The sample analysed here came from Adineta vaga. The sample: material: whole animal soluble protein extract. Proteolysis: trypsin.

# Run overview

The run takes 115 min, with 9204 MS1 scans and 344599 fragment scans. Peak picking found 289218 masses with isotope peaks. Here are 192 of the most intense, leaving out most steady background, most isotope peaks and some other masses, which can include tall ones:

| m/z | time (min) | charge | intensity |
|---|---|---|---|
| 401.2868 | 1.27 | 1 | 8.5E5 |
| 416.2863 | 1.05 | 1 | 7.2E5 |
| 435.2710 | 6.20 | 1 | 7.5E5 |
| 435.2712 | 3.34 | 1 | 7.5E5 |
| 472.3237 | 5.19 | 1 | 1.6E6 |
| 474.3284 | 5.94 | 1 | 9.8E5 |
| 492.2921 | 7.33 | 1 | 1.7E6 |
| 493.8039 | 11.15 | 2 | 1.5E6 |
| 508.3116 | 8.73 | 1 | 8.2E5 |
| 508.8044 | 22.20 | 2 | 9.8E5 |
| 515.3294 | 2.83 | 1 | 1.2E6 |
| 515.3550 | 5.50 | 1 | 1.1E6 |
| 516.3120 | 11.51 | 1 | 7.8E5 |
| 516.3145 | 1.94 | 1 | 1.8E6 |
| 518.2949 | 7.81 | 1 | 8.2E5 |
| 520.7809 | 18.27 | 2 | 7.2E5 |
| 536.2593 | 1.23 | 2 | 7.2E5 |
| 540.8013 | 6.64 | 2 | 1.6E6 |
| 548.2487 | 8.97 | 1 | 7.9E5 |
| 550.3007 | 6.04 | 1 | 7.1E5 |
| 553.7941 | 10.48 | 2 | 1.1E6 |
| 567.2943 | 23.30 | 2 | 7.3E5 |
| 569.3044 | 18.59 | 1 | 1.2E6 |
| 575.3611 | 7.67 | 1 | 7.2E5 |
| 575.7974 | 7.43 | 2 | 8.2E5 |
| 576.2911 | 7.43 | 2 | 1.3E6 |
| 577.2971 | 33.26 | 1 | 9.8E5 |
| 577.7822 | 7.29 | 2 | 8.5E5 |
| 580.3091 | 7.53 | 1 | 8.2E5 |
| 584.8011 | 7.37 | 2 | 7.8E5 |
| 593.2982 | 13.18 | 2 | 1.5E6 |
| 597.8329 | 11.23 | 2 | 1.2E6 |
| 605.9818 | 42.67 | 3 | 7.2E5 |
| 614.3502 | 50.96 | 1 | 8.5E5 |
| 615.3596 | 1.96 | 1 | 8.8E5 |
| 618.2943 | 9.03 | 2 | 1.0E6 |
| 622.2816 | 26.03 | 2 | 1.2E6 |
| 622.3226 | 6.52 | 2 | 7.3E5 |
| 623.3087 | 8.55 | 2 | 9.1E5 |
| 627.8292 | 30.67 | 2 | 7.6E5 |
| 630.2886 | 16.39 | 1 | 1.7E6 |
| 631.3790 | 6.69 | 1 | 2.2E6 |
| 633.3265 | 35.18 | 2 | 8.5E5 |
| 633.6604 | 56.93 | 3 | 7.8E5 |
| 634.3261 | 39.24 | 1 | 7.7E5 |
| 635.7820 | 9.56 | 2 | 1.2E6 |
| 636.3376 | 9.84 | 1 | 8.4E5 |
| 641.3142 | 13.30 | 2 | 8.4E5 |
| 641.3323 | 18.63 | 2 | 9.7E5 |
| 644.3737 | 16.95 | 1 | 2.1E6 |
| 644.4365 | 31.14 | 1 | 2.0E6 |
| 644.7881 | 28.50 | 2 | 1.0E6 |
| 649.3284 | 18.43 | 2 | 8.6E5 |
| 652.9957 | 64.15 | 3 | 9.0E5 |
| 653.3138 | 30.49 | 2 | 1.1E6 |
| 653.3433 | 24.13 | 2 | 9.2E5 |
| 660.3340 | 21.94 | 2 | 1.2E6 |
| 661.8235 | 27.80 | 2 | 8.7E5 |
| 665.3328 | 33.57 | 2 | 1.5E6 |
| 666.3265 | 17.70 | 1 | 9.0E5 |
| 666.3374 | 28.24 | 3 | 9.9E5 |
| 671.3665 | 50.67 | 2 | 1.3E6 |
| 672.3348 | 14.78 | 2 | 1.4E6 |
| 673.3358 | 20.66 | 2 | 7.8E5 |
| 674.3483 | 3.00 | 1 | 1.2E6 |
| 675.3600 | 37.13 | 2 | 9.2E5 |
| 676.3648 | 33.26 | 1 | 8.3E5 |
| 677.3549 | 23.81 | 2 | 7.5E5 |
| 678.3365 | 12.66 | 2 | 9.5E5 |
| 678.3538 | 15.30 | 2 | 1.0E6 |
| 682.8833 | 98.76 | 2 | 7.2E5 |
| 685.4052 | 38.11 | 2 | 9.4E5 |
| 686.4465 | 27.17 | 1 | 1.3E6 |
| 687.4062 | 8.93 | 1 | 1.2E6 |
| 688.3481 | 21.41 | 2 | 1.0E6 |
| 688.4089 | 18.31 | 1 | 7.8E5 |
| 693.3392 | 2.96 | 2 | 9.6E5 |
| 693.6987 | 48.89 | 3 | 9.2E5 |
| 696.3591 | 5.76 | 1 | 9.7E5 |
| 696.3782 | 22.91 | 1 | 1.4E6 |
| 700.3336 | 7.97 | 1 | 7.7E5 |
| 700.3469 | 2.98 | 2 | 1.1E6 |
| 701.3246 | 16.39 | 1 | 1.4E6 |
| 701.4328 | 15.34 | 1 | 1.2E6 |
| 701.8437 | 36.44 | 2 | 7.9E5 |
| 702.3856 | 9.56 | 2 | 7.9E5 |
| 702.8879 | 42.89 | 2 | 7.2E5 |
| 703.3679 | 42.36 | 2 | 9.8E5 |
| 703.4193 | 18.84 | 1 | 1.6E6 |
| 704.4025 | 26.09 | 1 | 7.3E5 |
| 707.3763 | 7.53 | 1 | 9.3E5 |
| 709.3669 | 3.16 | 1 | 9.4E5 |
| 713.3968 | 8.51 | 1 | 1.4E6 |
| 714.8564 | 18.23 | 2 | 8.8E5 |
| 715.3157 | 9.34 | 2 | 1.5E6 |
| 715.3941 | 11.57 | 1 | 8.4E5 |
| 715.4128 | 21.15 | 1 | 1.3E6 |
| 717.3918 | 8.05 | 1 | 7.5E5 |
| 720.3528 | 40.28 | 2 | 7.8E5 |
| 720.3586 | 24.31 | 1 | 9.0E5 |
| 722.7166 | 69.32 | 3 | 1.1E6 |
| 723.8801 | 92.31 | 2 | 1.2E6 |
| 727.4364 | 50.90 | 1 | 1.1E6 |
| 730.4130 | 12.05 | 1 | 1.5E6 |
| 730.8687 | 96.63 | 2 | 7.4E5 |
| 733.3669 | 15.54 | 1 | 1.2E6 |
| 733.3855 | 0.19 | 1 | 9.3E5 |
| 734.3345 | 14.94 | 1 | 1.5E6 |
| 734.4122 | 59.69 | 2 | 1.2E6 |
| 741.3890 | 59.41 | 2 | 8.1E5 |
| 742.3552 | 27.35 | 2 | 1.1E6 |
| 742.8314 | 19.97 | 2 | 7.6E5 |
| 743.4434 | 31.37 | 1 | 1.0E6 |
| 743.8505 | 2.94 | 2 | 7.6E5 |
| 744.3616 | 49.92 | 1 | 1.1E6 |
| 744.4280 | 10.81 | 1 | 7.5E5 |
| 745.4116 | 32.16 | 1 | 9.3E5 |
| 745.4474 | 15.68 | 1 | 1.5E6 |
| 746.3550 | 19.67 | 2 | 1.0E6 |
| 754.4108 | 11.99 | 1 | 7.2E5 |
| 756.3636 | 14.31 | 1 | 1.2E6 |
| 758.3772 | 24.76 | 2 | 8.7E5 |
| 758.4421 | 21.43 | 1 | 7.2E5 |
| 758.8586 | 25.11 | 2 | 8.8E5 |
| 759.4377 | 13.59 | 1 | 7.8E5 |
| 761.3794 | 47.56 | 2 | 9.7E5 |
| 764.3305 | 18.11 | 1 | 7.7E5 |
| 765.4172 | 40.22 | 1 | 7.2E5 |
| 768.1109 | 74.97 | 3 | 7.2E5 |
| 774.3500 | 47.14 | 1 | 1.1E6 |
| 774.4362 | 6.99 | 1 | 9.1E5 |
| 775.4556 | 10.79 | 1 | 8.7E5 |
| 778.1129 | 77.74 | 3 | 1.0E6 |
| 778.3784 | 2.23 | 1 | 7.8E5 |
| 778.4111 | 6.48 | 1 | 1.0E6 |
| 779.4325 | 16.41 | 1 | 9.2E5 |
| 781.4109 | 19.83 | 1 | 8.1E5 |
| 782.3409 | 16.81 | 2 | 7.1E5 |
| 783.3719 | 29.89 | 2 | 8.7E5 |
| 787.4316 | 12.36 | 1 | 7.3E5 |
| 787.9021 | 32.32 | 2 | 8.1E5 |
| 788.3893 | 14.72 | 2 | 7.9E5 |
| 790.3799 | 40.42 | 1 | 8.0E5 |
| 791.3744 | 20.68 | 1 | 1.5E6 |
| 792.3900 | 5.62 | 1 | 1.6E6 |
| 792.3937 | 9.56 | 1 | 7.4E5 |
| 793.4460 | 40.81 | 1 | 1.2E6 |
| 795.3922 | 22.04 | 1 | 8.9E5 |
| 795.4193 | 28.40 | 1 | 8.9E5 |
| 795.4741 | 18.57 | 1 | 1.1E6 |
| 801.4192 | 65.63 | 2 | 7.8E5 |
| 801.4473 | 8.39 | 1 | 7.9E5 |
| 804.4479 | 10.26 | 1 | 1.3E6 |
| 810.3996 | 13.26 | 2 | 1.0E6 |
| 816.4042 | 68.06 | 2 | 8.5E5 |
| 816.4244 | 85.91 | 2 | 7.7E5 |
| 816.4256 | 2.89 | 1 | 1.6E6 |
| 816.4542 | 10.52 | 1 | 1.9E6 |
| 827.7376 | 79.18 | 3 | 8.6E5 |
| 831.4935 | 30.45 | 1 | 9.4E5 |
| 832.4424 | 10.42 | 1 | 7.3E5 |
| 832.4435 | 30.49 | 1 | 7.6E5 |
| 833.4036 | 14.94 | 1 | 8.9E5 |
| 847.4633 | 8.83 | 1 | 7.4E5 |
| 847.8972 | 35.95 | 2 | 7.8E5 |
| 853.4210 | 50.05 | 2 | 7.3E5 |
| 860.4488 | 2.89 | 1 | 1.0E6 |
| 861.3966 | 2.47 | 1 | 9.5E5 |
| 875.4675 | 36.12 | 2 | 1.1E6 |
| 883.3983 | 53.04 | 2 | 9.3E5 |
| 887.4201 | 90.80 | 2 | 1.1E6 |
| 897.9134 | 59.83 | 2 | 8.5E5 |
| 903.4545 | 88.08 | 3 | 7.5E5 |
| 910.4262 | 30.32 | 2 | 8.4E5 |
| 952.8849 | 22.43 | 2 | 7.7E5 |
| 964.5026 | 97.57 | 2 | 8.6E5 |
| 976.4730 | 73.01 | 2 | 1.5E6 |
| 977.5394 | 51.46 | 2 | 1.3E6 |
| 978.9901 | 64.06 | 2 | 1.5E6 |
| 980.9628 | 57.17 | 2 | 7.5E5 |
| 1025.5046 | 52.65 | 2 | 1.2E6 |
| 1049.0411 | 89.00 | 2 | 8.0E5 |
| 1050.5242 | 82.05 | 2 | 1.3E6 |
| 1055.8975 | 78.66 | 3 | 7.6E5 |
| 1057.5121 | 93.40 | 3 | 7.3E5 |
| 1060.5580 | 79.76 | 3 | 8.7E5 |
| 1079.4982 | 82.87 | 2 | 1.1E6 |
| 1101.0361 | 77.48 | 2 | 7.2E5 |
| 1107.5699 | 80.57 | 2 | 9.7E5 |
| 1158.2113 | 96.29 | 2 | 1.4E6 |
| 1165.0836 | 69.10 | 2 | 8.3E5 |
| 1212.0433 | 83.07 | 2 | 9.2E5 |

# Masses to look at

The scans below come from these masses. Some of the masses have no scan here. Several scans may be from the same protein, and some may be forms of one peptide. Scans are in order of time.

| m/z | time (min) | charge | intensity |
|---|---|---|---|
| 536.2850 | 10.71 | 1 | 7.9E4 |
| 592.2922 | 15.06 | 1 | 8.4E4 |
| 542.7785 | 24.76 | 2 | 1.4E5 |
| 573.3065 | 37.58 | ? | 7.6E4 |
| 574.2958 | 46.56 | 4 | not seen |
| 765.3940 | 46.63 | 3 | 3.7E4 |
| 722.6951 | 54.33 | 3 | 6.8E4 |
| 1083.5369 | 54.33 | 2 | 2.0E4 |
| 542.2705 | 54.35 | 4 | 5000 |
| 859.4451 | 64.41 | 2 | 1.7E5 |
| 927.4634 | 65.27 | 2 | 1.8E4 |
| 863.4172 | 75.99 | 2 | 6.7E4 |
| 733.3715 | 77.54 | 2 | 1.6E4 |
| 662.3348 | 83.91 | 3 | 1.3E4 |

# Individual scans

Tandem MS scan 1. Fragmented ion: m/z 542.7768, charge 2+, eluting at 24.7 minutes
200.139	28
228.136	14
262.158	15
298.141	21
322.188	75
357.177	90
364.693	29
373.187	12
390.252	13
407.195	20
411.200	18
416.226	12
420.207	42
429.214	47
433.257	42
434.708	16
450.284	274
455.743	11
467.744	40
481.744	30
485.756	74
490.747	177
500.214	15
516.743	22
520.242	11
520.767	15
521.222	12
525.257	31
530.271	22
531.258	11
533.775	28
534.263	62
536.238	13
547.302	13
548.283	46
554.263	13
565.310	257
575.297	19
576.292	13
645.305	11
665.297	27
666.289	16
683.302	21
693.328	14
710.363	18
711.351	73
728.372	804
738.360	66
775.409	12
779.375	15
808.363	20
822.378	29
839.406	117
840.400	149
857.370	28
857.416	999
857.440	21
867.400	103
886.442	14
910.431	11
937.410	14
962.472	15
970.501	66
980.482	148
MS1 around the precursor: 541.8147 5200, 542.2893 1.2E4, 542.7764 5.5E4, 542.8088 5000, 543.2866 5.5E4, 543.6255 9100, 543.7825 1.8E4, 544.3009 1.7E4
Putative peptide: NLEYDKFR - secure, 99%
Annotation: 322.188: y2+, 450.284: y3+, 565.310: y4+, 728.372: y5+, 364.693: y5++, 857.416: y6+, 429.214: y6++, 970.501: y7+, 485.756: y7++, 228.136: b2+, 357.177: b3+, 520.242: b4+, 910.431: b7+, 433.257: y3-NH3+, 547.302: y4-H2O+, 548.283: y4-NH3+, 710.363: y5-H2O+, 711.351: y5-NH3+, 839.406: y6-H2O+, 840.400: y6-NH3+, 420.207: y6-H2O++, 200.139: a2+, 533.775: precursor-H2O++, 534.263: precursor-NH3++, 407.195: internal-YDK, 521.222: internal-LEYD, 536.238: internal-EYDK, 554.263: internal-YDKF

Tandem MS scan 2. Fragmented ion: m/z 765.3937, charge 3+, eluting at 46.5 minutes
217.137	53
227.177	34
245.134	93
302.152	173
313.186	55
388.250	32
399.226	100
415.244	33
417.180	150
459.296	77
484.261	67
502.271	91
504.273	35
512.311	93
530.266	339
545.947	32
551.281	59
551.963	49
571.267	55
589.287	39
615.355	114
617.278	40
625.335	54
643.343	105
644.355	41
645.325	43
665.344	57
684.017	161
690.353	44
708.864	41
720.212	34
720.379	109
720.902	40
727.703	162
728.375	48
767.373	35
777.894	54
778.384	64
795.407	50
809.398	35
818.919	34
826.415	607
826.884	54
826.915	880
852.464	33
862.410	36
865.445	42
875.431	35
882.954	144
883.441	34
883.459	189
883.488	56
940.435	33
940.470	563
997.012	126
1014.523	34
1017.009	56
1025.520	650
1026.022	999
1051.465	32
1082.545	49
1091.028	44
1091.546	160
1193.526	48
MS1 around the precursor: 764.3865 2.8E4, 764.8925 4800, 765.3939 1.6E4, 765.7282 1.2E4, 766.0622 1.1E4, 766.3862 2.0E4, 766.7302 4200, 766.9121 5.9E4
Putative peptide: IMGLDLPDGGHLSHGYATPSKK - probable, 90%
Annotation: 459.296: y4+, 720.379: y14++, 777.894: y15++, 826.415: y16++, 882.954: y17++, 940.470: y18++, 997.012: y19++, 1025.520: y20++, 684.017: y20+++, 1091.028: y21++, 727.703: y21+++, 245.134: b2+, 302.152: b3+, 415.244: b4+, 530.266: b5+, 643.343: b6+, 1017.009: y20-NH3++, 1082.545: y21-NH3++, 625.335: b6-H2O+, 217.137: a2+, 502.271: a5+, 615.355: a6+, 313.186: internal-PSK, 399.226: internal-GLDL, 417.180: internal-MGLD, 826.915: y16++ isotope, 883.459: y17++ isotope, 1026.022: y20++ isotope

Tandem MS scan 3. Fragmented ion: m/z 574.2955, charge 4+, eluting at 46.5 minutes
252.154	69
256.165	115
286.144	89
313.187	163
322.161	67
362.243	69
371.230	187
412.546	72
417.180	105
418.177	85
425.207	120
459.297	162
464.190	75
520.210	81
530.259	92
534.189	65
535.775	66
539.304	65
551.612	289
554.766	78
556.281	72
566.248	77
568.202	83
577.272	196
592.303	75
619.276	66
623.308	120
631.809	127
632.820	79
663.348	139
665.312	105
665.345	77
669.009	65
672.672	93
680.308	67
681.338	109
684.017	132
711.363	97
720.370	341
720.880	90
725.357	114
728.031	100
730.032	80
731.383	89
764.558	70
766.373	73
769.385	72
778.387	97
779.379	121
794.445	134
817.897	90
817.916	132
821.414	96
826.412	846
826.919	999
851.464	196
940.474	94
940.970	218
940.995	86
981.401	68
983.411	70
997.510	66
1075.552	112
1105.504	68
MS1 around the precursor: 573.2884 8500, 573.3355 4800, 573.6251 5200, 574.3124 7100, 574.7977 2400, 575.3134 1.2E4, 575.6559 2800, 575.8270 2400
Same neutral mass as scan 2, at another charge and at about the same time. Recurring here: that scan's b5+, y4+, y14++, y16++, y18++ and y20+++.
Putative peptide: IMGLDLPDGGHLSHGYATPSKK - secure, 99%
Annotation: 362.243: y3+, 459.297: y4+, 794.445: y7+, 851.464: y8+, 1075.552: y10+, 663.348: y12++, 720.370: y14++, 826.412: y16++, 940.474: y18++, 684.017: y20+++, 530.259: b5+, 711.363: y14-H2O++, 769.385: y15-NH3++, 817.897: y16-NH3++, 313.187: internal-PSK, 417.180: internal-MGLD, 464.190: internal-PDGGH, 577.272: internal-PDGGHL, 826.919: y16++ isotope

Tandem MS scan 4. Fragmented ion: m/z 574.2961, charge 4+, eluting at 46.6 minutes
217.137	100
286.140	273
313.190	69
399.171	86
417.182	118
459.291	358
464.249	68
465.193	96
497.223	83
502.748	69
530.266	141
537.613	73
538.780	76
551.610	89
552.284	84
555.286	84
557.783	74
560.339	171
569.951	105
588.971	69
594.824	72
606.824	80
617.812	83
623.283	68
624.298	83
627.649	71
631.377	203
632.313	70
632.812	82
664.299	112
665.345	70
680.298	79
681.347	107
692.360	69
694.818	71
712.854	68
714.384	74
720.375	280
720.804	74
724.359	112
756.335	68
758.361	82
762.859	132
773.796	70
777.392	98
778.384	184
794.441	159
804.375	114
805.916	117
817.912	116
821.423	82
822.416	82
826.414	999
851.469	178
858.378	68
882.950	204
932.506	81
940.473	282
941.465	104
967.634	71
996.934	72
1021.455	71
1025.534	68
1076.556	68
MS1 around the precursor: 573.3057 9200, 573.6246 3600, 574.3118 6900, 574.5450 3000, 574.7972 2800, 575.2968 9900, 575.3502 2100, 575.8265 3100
Same precursor as scan 3 and at about the same time. Shared peaks include that scan's b5+, y4+, y7+, y8+, y14++, y16++ and y18++.
Putative peptide: IMGLDLPDGGHLSHGYATPSKK - secure, 99%
Annotation: 459.291: y4+, 560.339: y5+, 631.377: y6+, 794.441: y7+, 851.469: y8+, 594.824: y11++, 720.375: y14++, 826.414: y16++, 882.950: y17++, 588.971: y17+++, 940.473: y18++, 1025.534: y20++, 530.266: b5+, 817.912: y16-NH3++, 217.137: a2+, 286.140: internal-GLD, 313.190: internal-PSK, 417.182: internal-MGLD

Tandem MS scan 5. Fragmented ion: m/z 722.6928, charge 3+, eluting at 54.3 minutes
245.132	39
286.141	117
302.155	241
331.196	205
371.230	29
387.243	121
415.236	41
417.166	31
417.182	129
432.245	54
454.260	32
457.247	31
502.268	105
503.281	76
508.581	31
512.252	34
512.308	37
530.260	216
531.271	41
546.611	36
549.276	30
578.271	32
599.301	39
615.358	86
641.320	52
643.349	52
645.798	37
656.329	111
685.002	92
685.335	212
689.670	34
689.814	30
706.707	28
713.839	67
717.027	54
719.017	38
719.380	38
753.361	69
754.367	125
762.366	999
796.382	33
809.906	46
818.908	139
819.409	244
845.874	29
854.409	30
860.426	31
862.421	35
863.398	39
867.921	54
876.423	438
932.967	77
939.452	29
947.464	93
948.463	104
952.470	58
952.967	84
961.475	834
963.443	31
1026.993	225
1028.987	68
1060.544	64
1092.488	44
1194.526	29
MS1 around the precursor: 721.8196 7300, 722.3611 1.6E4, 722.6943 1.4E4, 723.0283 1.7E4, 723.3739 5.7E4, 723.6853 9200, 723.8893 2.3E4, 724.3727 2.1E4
Compared with scan 3, the neutral mass is about 128.10 Da lighter. The peaks in common include that scan's b5+. Moved by the same mass, divided by the ion's charge: that scan's y4+ to 331.196 (y3+ here), y10+ to 947.464 (y9+ here), y12++ to 599.301 (y11++ here), y14++ to 656.329 (y13++ here), y16++ to 762.366 (y15++ here).
Putative peptide: IMGLDLPDGGHLSHGYATPSK - secure, 99%
Annotation: 331.196: y3+, 432.245: y4+, 503.281: y5+, 860.426: y8+, 947.464: y9+, 1060.544: y10+, 599.301: y11++, 656.329: y13++, 713.839: y14++, 762.366: y15++, 818.908: y16++, 876.423: y17++, 932.967: y18++, 961.475: y19++, 641.320: y19+++, 1026.993: y20++, 685.002: y20+++, 245.132: b2+, 302.155: b3+, 415.236: b4+, 530.260: b5+, 643.349: b6+, 867.921: b17++, 753.361: y15-H2O++, 809.906: y16-H2O++, 952.470: y19-H2O++, 952.967: y19-NH3++, 512.252: b5-H2O+, 387.243: a4+, 502.268: a5+, 615.358: a6+, 286.141: internal-GLD, 417.182: internal-MGLD, 685.335: y20+++ isotope, 819.409: y16++ isotope, 948.463: y9+ isotope

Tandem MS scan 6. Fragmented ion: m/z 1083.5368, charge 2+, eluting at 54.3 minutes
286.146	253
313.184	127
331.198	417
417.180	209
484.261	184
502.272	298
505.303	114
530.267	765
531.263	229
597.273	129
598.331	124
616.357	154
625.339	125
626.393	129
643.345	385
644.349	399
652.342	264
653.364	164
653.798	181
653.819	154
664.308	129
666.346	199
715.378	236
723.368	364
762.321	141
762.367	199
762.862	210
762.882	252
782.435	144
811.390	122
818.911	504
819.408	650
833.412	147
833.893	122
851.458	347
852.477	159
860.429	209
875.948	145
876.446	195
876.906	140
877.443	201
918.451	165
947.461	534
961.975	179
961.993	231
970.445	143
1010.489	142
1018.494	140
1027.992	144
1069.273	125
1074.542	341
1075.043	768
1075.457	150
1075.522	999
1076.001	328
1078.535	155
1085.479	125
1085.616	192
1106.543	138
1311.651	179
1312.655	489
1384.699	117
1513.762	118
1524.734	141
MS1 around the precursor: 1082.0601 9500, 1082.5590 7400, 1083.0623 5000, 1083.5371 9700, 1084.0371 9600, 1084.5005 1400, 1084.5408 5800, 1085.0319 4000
The same neutral mass as scan 5, in a different charge state and at about the same time. Recurring here: scan 5's b5+, b6+, y3+, y8+, y9+, y15++ and y16++.
Putative peptide: IMGLDLPDGGHLSHGYATPSK - secure, 99%
Annotation: 331.198: y3+, 666.346: y6+, 723.368: y7+, 860.429: y8+, 947.461: y9+, 1311.651: y13+, 762.367: y15++, 818.911: y16++, 530.267: b5+, 643.345: b6+, 1106.543: b11+, 653.819: b13++, 918.451: b18++, 1010.489: b20++, 313.184: y3-H2O+, 1018.494: y20-NH3++, 625.339: b6-H2O+, 502.272: a5+, 1078.535: a11+, 1074.542: precursor-H2O++, 417.180: internal-MGLD, 762.862: y15++ isotope, 819.408: y16++ isotope, 1075.043: precursor-H2O++ isotope

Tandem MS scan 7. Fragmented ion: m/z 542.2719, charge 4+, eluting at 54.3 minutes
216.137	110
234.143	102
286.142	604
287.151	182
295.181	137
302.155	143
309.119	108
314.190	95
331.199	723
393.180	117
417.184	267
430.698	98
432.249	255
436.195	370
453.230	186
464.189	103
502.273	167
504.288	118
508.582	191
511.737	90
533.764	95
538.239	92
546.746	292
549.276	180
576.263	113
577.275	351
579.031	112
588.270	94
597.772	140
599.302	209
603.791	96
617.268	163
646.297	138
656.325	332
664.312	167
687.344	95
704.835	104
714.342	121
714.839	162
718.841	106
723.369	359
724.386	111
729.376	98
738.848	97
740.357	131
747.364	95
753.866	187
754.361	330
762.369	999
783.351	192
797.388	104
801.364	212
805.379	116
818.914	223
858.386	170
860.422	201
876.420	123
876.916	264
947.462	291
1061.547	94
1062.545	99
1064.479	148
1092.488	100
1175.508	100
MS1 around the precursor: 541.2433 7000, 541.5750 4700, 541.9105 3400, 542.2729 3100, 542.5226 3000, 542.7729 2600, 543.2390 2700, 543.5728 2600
Same neutral mass as scan 6, at another charge and at about the same time. The peaks in common include scan 6's y3+, y7+, y8+, y9+, y15++ and y16++.
Putative peptide: IMGLDLPDGGHLSHGYATPSK - secure, 99%
Annotation: 234.143: y2+, 331.199: y3+, 432.249: y4+, 723.369: y7+, 860.422: y8+, 947.462: y9+, 599.302: y11++, 656.325: y13++, 762.369: y15++, 508.582: y15+++, 818.914: y16++, 876.420: y17++, 302.155: b3+, 216.137: y2-H2O+, 704.835: y14-H2O++, 753.866: y15-NH3++, 286.142: internal-GLD, 393.180: internal-GYAT, 417.184: internal-MGLD, 464.189: internal-PDGGH, 577.275: internal-PDGGHL, 754.361: y15-NH3++ isotope

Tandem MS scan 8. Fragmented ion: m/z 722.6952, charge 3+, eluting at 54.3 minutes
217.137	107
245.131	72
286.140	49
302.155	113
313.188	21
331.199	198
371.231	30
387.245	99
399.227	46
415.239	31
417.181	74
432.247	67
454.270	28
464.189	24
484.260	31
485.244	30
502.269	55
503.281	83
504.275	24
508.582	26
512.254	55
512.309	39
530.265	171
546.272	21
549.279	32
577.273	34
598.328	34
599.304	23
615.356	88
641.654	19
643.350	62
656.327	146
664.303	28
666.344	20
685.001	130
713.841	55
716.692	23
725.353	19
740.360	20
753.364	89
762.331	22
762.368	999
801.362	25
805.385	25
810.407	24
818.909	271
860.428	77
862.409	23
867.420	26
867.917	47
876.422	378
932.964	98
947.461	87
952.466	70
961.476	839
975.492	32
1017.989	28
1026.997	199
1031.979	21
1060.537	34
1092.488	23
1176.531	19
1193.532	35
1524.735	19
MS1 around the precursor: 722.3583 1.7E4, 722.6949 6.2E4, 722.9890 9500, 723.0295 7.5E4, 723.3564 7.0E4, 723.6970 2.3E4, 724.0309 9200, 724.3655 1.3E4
Same neutral mass as scan 6, in a different charge state and at about the same time. Shared peaks include that scan's b5+, b6+, y3+, y6+, y8+, y9+, y15++ and y16++.
Putative peptide: IMGLDLPDGGHLSHGYATPSK - secure, 99%
Annotation: 331.199: y3+, 432.247: y4+, 503.281: y5+, 666.344: y6+, 860.428: y8+, 947.461: y9+, 1060.537: y10+, 599.304: y11++, 656.327: y13++, 713.841: y14++, 762.368: y15++, 818.909: y16++, 876.422: y17++, 932.964: y18++, 961.476: y19++, 1026.997: y20++, 685.001: y20+++, 245.131: b2+, 302.155: b3+, 415.239: b4+, 530.265: b5+, 643.350: b6+, 867.917: b17++, 313.188: y3-H2O+, 753.364: y15-H2O++, 867.420: y17-H2O++, 952.466: y19-H2O++, 1017.989: y20-H2O++, 512.254: b5-H2O+, 217.137: a2+, 387.245: a4+, 502.269: a5+, 615.356: a6+, 716.692: precursor-H2O+++, 286.140: internal-GLD, 399.227: internal-GLDL, 417.181: internal-MGLD, 464.189: internal-PDGGH, 577.273: internal-PDGGHL

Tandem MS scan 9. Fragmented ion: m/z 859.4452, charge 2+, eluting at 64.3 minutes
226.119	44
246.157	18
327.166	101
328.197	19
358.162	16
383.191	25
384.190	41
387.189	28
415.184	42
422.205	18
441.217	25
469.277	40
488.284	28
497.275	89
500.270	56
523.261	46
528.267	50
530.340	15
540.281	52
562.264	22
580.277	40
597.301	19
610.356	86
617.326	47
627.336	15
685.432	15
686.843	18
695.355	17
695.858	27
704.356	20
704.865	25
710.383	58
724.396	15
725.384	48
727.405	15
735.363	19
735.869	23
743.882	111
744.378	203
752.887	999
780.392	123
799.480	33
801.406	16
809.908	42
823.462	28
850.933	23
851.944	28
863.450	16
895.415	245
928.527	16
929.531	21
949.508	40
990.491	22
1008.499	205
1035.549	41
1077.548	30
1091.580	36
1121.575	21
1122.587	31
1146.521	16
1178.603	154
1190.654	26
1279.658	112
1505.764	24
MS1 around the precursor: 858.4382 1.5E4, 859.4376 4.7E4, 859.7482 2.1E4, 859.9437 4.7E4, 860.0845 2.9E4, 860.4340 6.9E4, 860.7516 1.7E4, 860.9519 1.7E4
Putative peptide: VNPQTGLIDYEELAR - secure, 99%
Annotation: 246.157: y2+, 488.284: y4+, 617.326: y5+, 780.392: y6+, 895.415: y7+, 1008.499: y8+, 1121.575: y9+, 1178.603: y10+, 1279.658: y11+, 704.356: y12++, 752.887: y13++, 809.908: y14++, 540.281: b5+, 597.301: b6+, 710.383: b7+, 823.462: b8+, 990.491: y8-H2O+, 695.355: y12-H2O++, 695.858: y12-NH3++, 743.882: y13-H2O++, 744.378: y13-NH3++, 801.406: y14-NH3++, 422.205: b4-NH3+, 580.277: b6-NH3+, 850.933: precursor-NH3++, 226.119: internal-PQ, 327.166: internal-PQT, 384.190: internal-PQTG, 497.275: internal-PQTGL, 610.356: internal-PQTGLI

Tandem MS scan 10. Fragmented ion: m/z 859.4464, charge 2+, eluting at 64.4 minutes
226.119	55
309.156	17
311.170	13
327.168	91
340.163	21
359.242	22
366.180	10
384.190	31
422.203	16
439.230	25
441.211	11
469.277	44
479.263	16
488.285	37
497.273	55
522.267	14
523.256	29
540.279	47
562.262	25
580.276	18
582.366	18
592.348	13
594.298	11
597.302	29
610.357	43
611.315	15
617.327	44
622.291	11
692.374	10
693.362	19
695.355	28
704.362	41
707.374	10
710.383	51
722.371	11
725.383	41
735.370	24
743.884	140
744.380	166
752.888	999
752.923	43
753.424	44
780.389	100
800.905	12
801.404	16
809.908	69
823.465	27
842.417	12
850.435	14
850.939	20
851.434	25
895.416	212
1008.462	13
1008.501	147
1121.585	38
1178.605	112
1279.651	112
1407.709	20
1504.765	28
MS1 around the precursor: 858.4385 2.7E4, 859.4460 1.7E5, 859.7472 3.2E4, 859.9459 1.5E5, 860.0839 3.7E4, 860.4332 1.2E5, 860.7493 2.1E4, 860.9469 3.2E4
Same precursor as scan 9 and at about the same time. The peaks in common include scan 9's y7+, y8+, y9+, y10+, y11+, y12++, y13++ and y14++.
Putative peptide: VNPQTGLIDYEELAR - secure, 99%
Annotation: 359.242: y3+, 488.285: y4+, 617.327: y5+, 780.389: y6+, 895.416: y7+, 1008.501: y8+, 1121.585: y9+, 1178.605: y10+, 1279.651: y11+, 1407.709: y12+, 704.362: y12++, 1504.765: y13+, 752.888: y13++, 809.908: y14++, 311.170: b3+, 439.230: b4+, 540.279: b5+, 597.302: b6+, 710.383: b7+, 823.465: b8+, 695.355: y12-H2O++, 743.884: y13-H2O++, 744.380: y13-NH3++, 800.905: y14-H2O++, 422.203: b4-NH3+, 522.267: b5-H2O+, 523.256: b5-NH3+, 580.276: b6-NH3+, 692.374: b7-H2O+, 693.362: b7-NH3+, 850.435: precursor-H2O++, 226.119: internal-PQ, 309.156: internal-PQT-H2O, 327.168: internal-PQT, 340.163: internal-NPQ, 384.190: internal-PQTG, 441.211: internal-NPQT, 497.273: internal-PQTGL, 610.357: internal-PQTGLI, 801.404: y14-H2O++ isotope, 850.939: precursor-H2O++ isotope, 851.434: precursor-H2O++ 2nd isotope

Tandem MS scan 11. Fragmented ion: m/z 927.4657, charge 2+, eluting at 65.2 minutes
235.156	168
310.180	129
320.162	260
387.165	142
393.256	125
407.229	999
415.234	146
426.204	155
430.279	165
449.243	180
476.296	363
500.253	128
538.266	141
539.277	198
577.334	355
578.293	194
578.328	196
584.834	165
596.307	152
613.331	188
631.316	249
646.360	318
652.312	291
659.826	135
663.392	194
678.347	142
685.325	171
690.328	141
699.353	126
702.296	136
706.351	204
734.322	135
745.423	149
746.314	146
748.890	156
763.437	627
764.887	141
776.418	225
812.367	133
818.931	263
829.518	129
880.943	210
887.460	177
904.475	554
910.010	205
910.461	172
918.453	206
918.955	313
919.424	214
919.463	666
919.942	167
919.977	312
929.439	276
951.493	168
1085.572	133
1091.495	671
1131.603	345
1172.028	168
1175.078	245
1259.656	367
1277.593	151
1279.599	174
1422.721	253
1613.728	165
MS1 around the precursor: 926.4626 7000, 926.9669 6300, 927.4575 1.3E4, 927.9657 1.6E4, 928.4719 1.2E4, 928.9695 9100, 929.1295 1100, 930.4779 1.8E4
Putative peptide: KISFTSVYFENMPYK - secure, 99%
Annotation: 310.180: y2+, 407.229: y3+, 538.266: y4+, 652.312: y5+, 1091.495: y8+, 1277.593: y10+, 476.296: b4+, 577.334: b5+, 763.437: b7+, 646.360: b6-H2O+, 745.423: b7-H2O+, 918.453: precursor-H2O++, 918.955: precursor-NH3++, 449.243: internal-ISFT, 919.463: precursor-NH3++ isotope

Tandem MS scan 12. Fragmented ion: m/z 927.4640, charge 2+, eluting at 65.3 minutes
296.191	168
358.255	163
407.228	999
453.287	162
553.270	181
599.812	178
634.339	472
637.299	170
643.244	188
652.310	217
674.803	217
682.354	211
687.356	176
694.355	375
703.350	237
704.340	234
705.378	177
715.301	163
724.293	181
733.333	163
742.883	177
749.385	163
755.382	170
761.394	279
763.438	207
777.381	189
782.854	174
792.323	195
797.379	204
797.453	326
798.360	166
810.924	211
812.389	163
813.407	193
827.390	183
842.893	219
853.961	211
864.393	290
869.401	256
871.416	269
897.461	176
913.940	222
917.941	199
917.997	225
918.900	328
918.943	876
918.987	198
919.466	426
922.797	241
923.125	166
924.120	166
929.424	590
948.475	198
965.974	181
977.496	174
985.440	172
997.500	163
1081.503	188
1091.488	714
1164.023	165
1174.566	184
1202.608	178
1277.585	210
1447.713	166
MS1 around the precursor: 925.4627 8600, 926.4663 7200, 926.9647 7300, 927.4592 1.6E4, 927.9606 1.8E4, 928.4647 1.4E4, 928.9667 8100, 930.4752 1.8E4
Same precursor as scan 11 and at about the same time. Recurring here: that scan's b7+, y3+, y5+, y8+ and y10+.
Putative peptide: KISFTSVYFENMPYK - probable, 90%
Annotation: 407.228: y3+, 652.310: y5+, 1091.488: y8+, 1277.585: y10+, 763.438: b7+, 1202.608: b10+, 798.360: y13-NH3++, 918.943: precursor-NH3++

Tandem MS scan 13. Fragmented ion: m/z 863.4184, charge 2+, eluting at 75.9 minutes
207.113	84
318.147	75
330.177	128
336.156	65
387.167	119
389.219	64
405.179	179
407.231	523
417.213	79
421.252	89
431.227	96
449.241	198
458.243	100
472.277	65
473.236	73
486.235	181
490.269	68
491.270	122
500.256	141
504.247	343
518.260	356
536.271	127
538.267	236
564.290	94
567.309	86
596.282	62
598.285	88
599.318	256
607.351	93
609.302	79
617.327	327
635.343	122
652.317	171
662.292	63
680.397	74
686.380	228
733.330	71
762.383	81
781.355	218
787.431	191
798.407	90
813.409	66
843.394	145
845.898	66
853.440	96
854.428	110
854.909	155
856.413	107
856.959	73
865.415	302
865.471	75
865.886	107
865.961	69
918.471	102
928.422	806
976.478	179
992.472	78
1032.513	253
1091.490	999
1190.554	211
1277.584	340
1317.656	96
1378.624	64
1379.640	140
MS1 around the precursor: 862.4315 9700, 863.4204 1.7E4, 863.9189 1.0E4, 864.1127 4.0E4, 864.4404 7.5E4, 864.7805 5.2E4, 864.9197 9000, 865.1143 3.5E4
Compared with scan 12, this peptide measures about 128.09 Da lighter. Shared peaks include scan 12's y3+, y5+, y8+ and y10+. Moved by the same mass: scan 12's b7+ to 635.343 (b6+ here).
Putative peptide: ISFTSVYFENMPYK - secure, 99%
Annotation: 407.231: y3+, 538.267: y4+, 652.317: y5+, 781.355: y6+, 928.422: y7+, 1091.490: y8+, 1190.554: y9+, 1277.584: y10+, 1378.624: y11+, 449.241: b4+, 536.271: b5+, 635.343: b6+, 798.407: b7+, 389.219: y3-H2O+, 330.177: b3-H2O+, 431.227: b4-H2O+, 518.260: b5-H2O+, 617.327: b6-H2O+, 854.909: precursor-NH3++, 318.147: internal-SFT-H2O, 336.156: internal-SFT

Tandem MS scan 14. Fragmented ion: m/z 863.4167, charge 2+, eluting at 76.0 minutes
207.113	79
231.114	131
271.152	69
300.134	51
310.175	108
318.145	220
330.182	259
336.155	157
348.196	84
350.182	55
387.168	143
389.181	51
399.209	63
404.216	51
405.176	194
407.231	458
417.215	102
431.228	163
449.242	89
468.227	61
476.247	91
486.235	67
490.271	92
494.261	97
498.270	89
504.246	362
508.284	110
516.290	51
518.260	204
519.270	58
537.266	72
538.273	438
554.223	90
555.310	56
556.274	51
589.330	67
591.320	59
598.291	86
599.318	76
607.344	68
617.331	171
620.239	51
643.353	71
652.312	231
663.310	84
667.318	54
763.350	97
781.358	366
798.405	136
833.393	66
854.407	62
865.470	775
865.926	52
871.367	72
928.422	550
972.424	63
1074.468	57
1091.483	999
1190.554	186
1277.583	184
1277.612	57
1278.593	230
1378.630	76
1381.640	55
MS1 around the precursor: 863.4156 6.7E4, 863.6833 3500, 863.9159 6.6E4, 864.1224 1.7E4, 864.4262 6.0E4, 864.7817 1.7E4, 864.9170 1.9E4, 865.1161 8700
Same precursor as scan 13 and at about the same time. The peaks in common include scan 13's y4+, y5+, y6+, y7+, y8+, y9+, y10+ and y11+.
Putative peptide: ISFTSVYFENMPYK - secure, 99%
Annotation: 310.175: y2+, 407.231: y3+, 538.273: y4+, 652.312: y5+, 781.358: y6+, 928.422: y7+, 1091.483: y8+, 1190.554: y9+, 1277.583: y10+, 1378.630: y11+, 763.350: y12++, 348.196: b3+, 449.242: b4+, 798.405: b7+, 1074.468: y8-NH3+, 330.182: b3-H2O+, 431.228: b4-H2O+, 518.260: b5-H2O+, 617.331: b6-H2O+, 854.407: precursor-H2O++, 318.145: internal-SFT-H2O, 336.155: internal-SFT, 554.223: internal-YFEN, 1278.593: y10+ isotope

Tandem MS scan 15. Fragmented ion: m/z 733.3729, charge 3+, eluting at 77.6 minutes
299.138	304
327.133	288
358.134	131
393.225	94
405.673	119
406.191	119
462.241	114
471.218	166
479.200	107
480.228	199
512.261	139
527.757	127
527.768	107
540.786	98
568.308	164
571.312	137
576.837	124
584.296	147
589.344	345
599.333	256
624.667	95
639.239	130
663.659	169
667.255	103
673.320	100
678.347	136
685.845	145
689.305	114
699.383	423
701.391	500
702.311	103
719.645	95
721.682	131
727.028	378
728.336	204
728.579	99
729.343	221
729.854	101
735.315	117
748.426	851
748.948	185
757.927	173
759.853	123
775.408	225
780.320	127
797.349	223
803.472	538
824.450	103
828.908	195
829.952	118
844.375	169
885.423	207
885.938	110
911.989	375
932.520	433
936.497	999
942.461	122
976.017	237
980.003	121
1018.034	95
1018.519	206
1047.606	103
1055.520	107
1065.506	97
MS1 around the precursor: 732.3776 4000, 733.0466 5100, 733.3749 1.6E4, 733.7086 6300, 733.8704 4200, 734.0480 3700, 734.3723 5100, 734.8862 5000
Putative peptide: YYGGNEIIDQIETLTQK(cam)R - outside chance, 35%
Annotation: 589.344: y4+, 803.472: y6+, 932.520: y7+, 701.391: y11++, 757.927: y12++, 936.497: y16++, 624.667: y16+++, 1018.034: y17++, 327.133: b2+, 797.349: b7+, 780.320: b7-NH3+, 299.138: a2+

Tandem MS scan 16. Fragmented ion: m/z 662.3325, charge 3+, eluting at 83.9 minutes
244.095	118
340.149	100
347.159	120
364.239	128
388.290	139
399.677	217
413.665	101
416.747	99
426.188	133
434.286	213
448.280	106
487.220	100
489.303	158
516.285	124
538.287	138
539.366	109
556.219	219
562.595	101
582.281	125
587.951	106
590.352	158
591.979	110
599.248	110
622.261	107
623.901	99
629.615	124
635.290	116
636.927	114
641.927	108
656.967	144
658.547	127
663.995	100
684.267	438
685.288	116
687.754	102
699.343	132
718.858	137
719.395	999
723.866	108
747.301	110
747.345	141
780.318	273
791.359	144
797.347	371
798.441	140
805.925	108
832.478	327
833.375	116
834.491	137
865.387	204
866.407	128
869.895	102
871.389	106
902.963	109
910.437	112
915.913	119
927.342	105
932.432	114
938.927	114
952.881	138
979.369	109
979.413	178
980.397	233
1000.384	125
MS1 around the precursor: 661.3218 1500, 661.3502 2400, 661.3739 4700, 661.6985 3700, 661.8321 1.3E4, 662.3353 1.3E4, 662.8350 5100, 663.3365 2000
Putative peptide: YYGGNEIIDQIETLTQK - probable, 90%
Annotation: 489.303: y4+, 590.352: y5+, 719.395: y6+, 832.478: y7+, 416.747: y7++, 538.287: y9++, 684.267: b6+, 797.347: b7+, 910.437: b8+, 902.963: y16-NH3++, 780.318: b7-NH3+

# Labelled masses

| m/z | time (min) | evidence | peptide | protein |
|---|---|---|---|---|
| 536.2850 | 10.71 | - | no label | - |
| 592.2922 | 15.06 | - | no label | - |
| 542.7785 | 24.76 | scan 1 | NLEYDKFR | Serine hydroxymethyltransferase (A0A815G1X6) |
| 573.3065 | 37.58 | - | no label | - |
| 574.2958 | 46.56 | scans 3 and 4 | IMGLDLPDGGHLSHGYATPSKK | Serine hydroxymethyltransferase (A0A815G1X6) |
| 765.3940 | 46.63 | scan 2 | IMGLDLPDGGHLSHGYATPSKK | Serine hydroxymethyltransferase (A0A815G1X6) |
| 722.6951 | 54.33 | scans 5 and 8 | IMGLDLPDGGHLSHGYATPSK | Serine hydroxymethyltransferase (A0A815G1X6) |
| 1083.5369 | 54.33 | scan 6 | IMGLDLPDGGHLSHGYATPSK | Serine hydroxymethyltransferase (A0A815G1X6) |
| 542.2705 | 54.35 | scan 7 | IMGLDLPDGGHLSHGYATPSK | Serine hydroxymethyltransferase (A0A815G1X6) |
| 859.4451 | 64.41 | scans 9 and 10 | VNPQTGLIDYEELAR | Serine hydroxymethyltransferase (A0A815G1X6) |
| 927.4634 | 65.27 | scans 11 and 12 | KISFTSVYFENMPYK | Serine hydroxymethyltransferase (A0A815G1X6) |
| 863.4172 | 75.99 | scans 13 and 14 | ISFTSVYFENMPYK | Serine hydroxymethyltransferase (A0A815G1X6) |
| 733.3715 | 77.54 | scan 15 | YYGGNEIIDQIETLTQK(cam)R (only a guess) | Serine hydroxymethyltransferase (A0A815G1X6), if the peptide is right |
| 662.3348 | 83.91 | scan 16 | YYGGNEIIDQIETLTQK | Serine hydroxymethyltransferase (A0A815G1X6) |

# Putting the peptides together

- Scans 1, 2, 3, 4, 5, 6, 7, 8, 9, 10, 11, 12, 13, 14 and 16: 7 peptides of Serine hydroxymethyltransferase (XAT740_LOCUS30530, A0A815G1X6, Adineta ricciae). These scans cover residues 71-87, 127-177 and 197-204 of its 474 residues. Scan 15 may belong here too.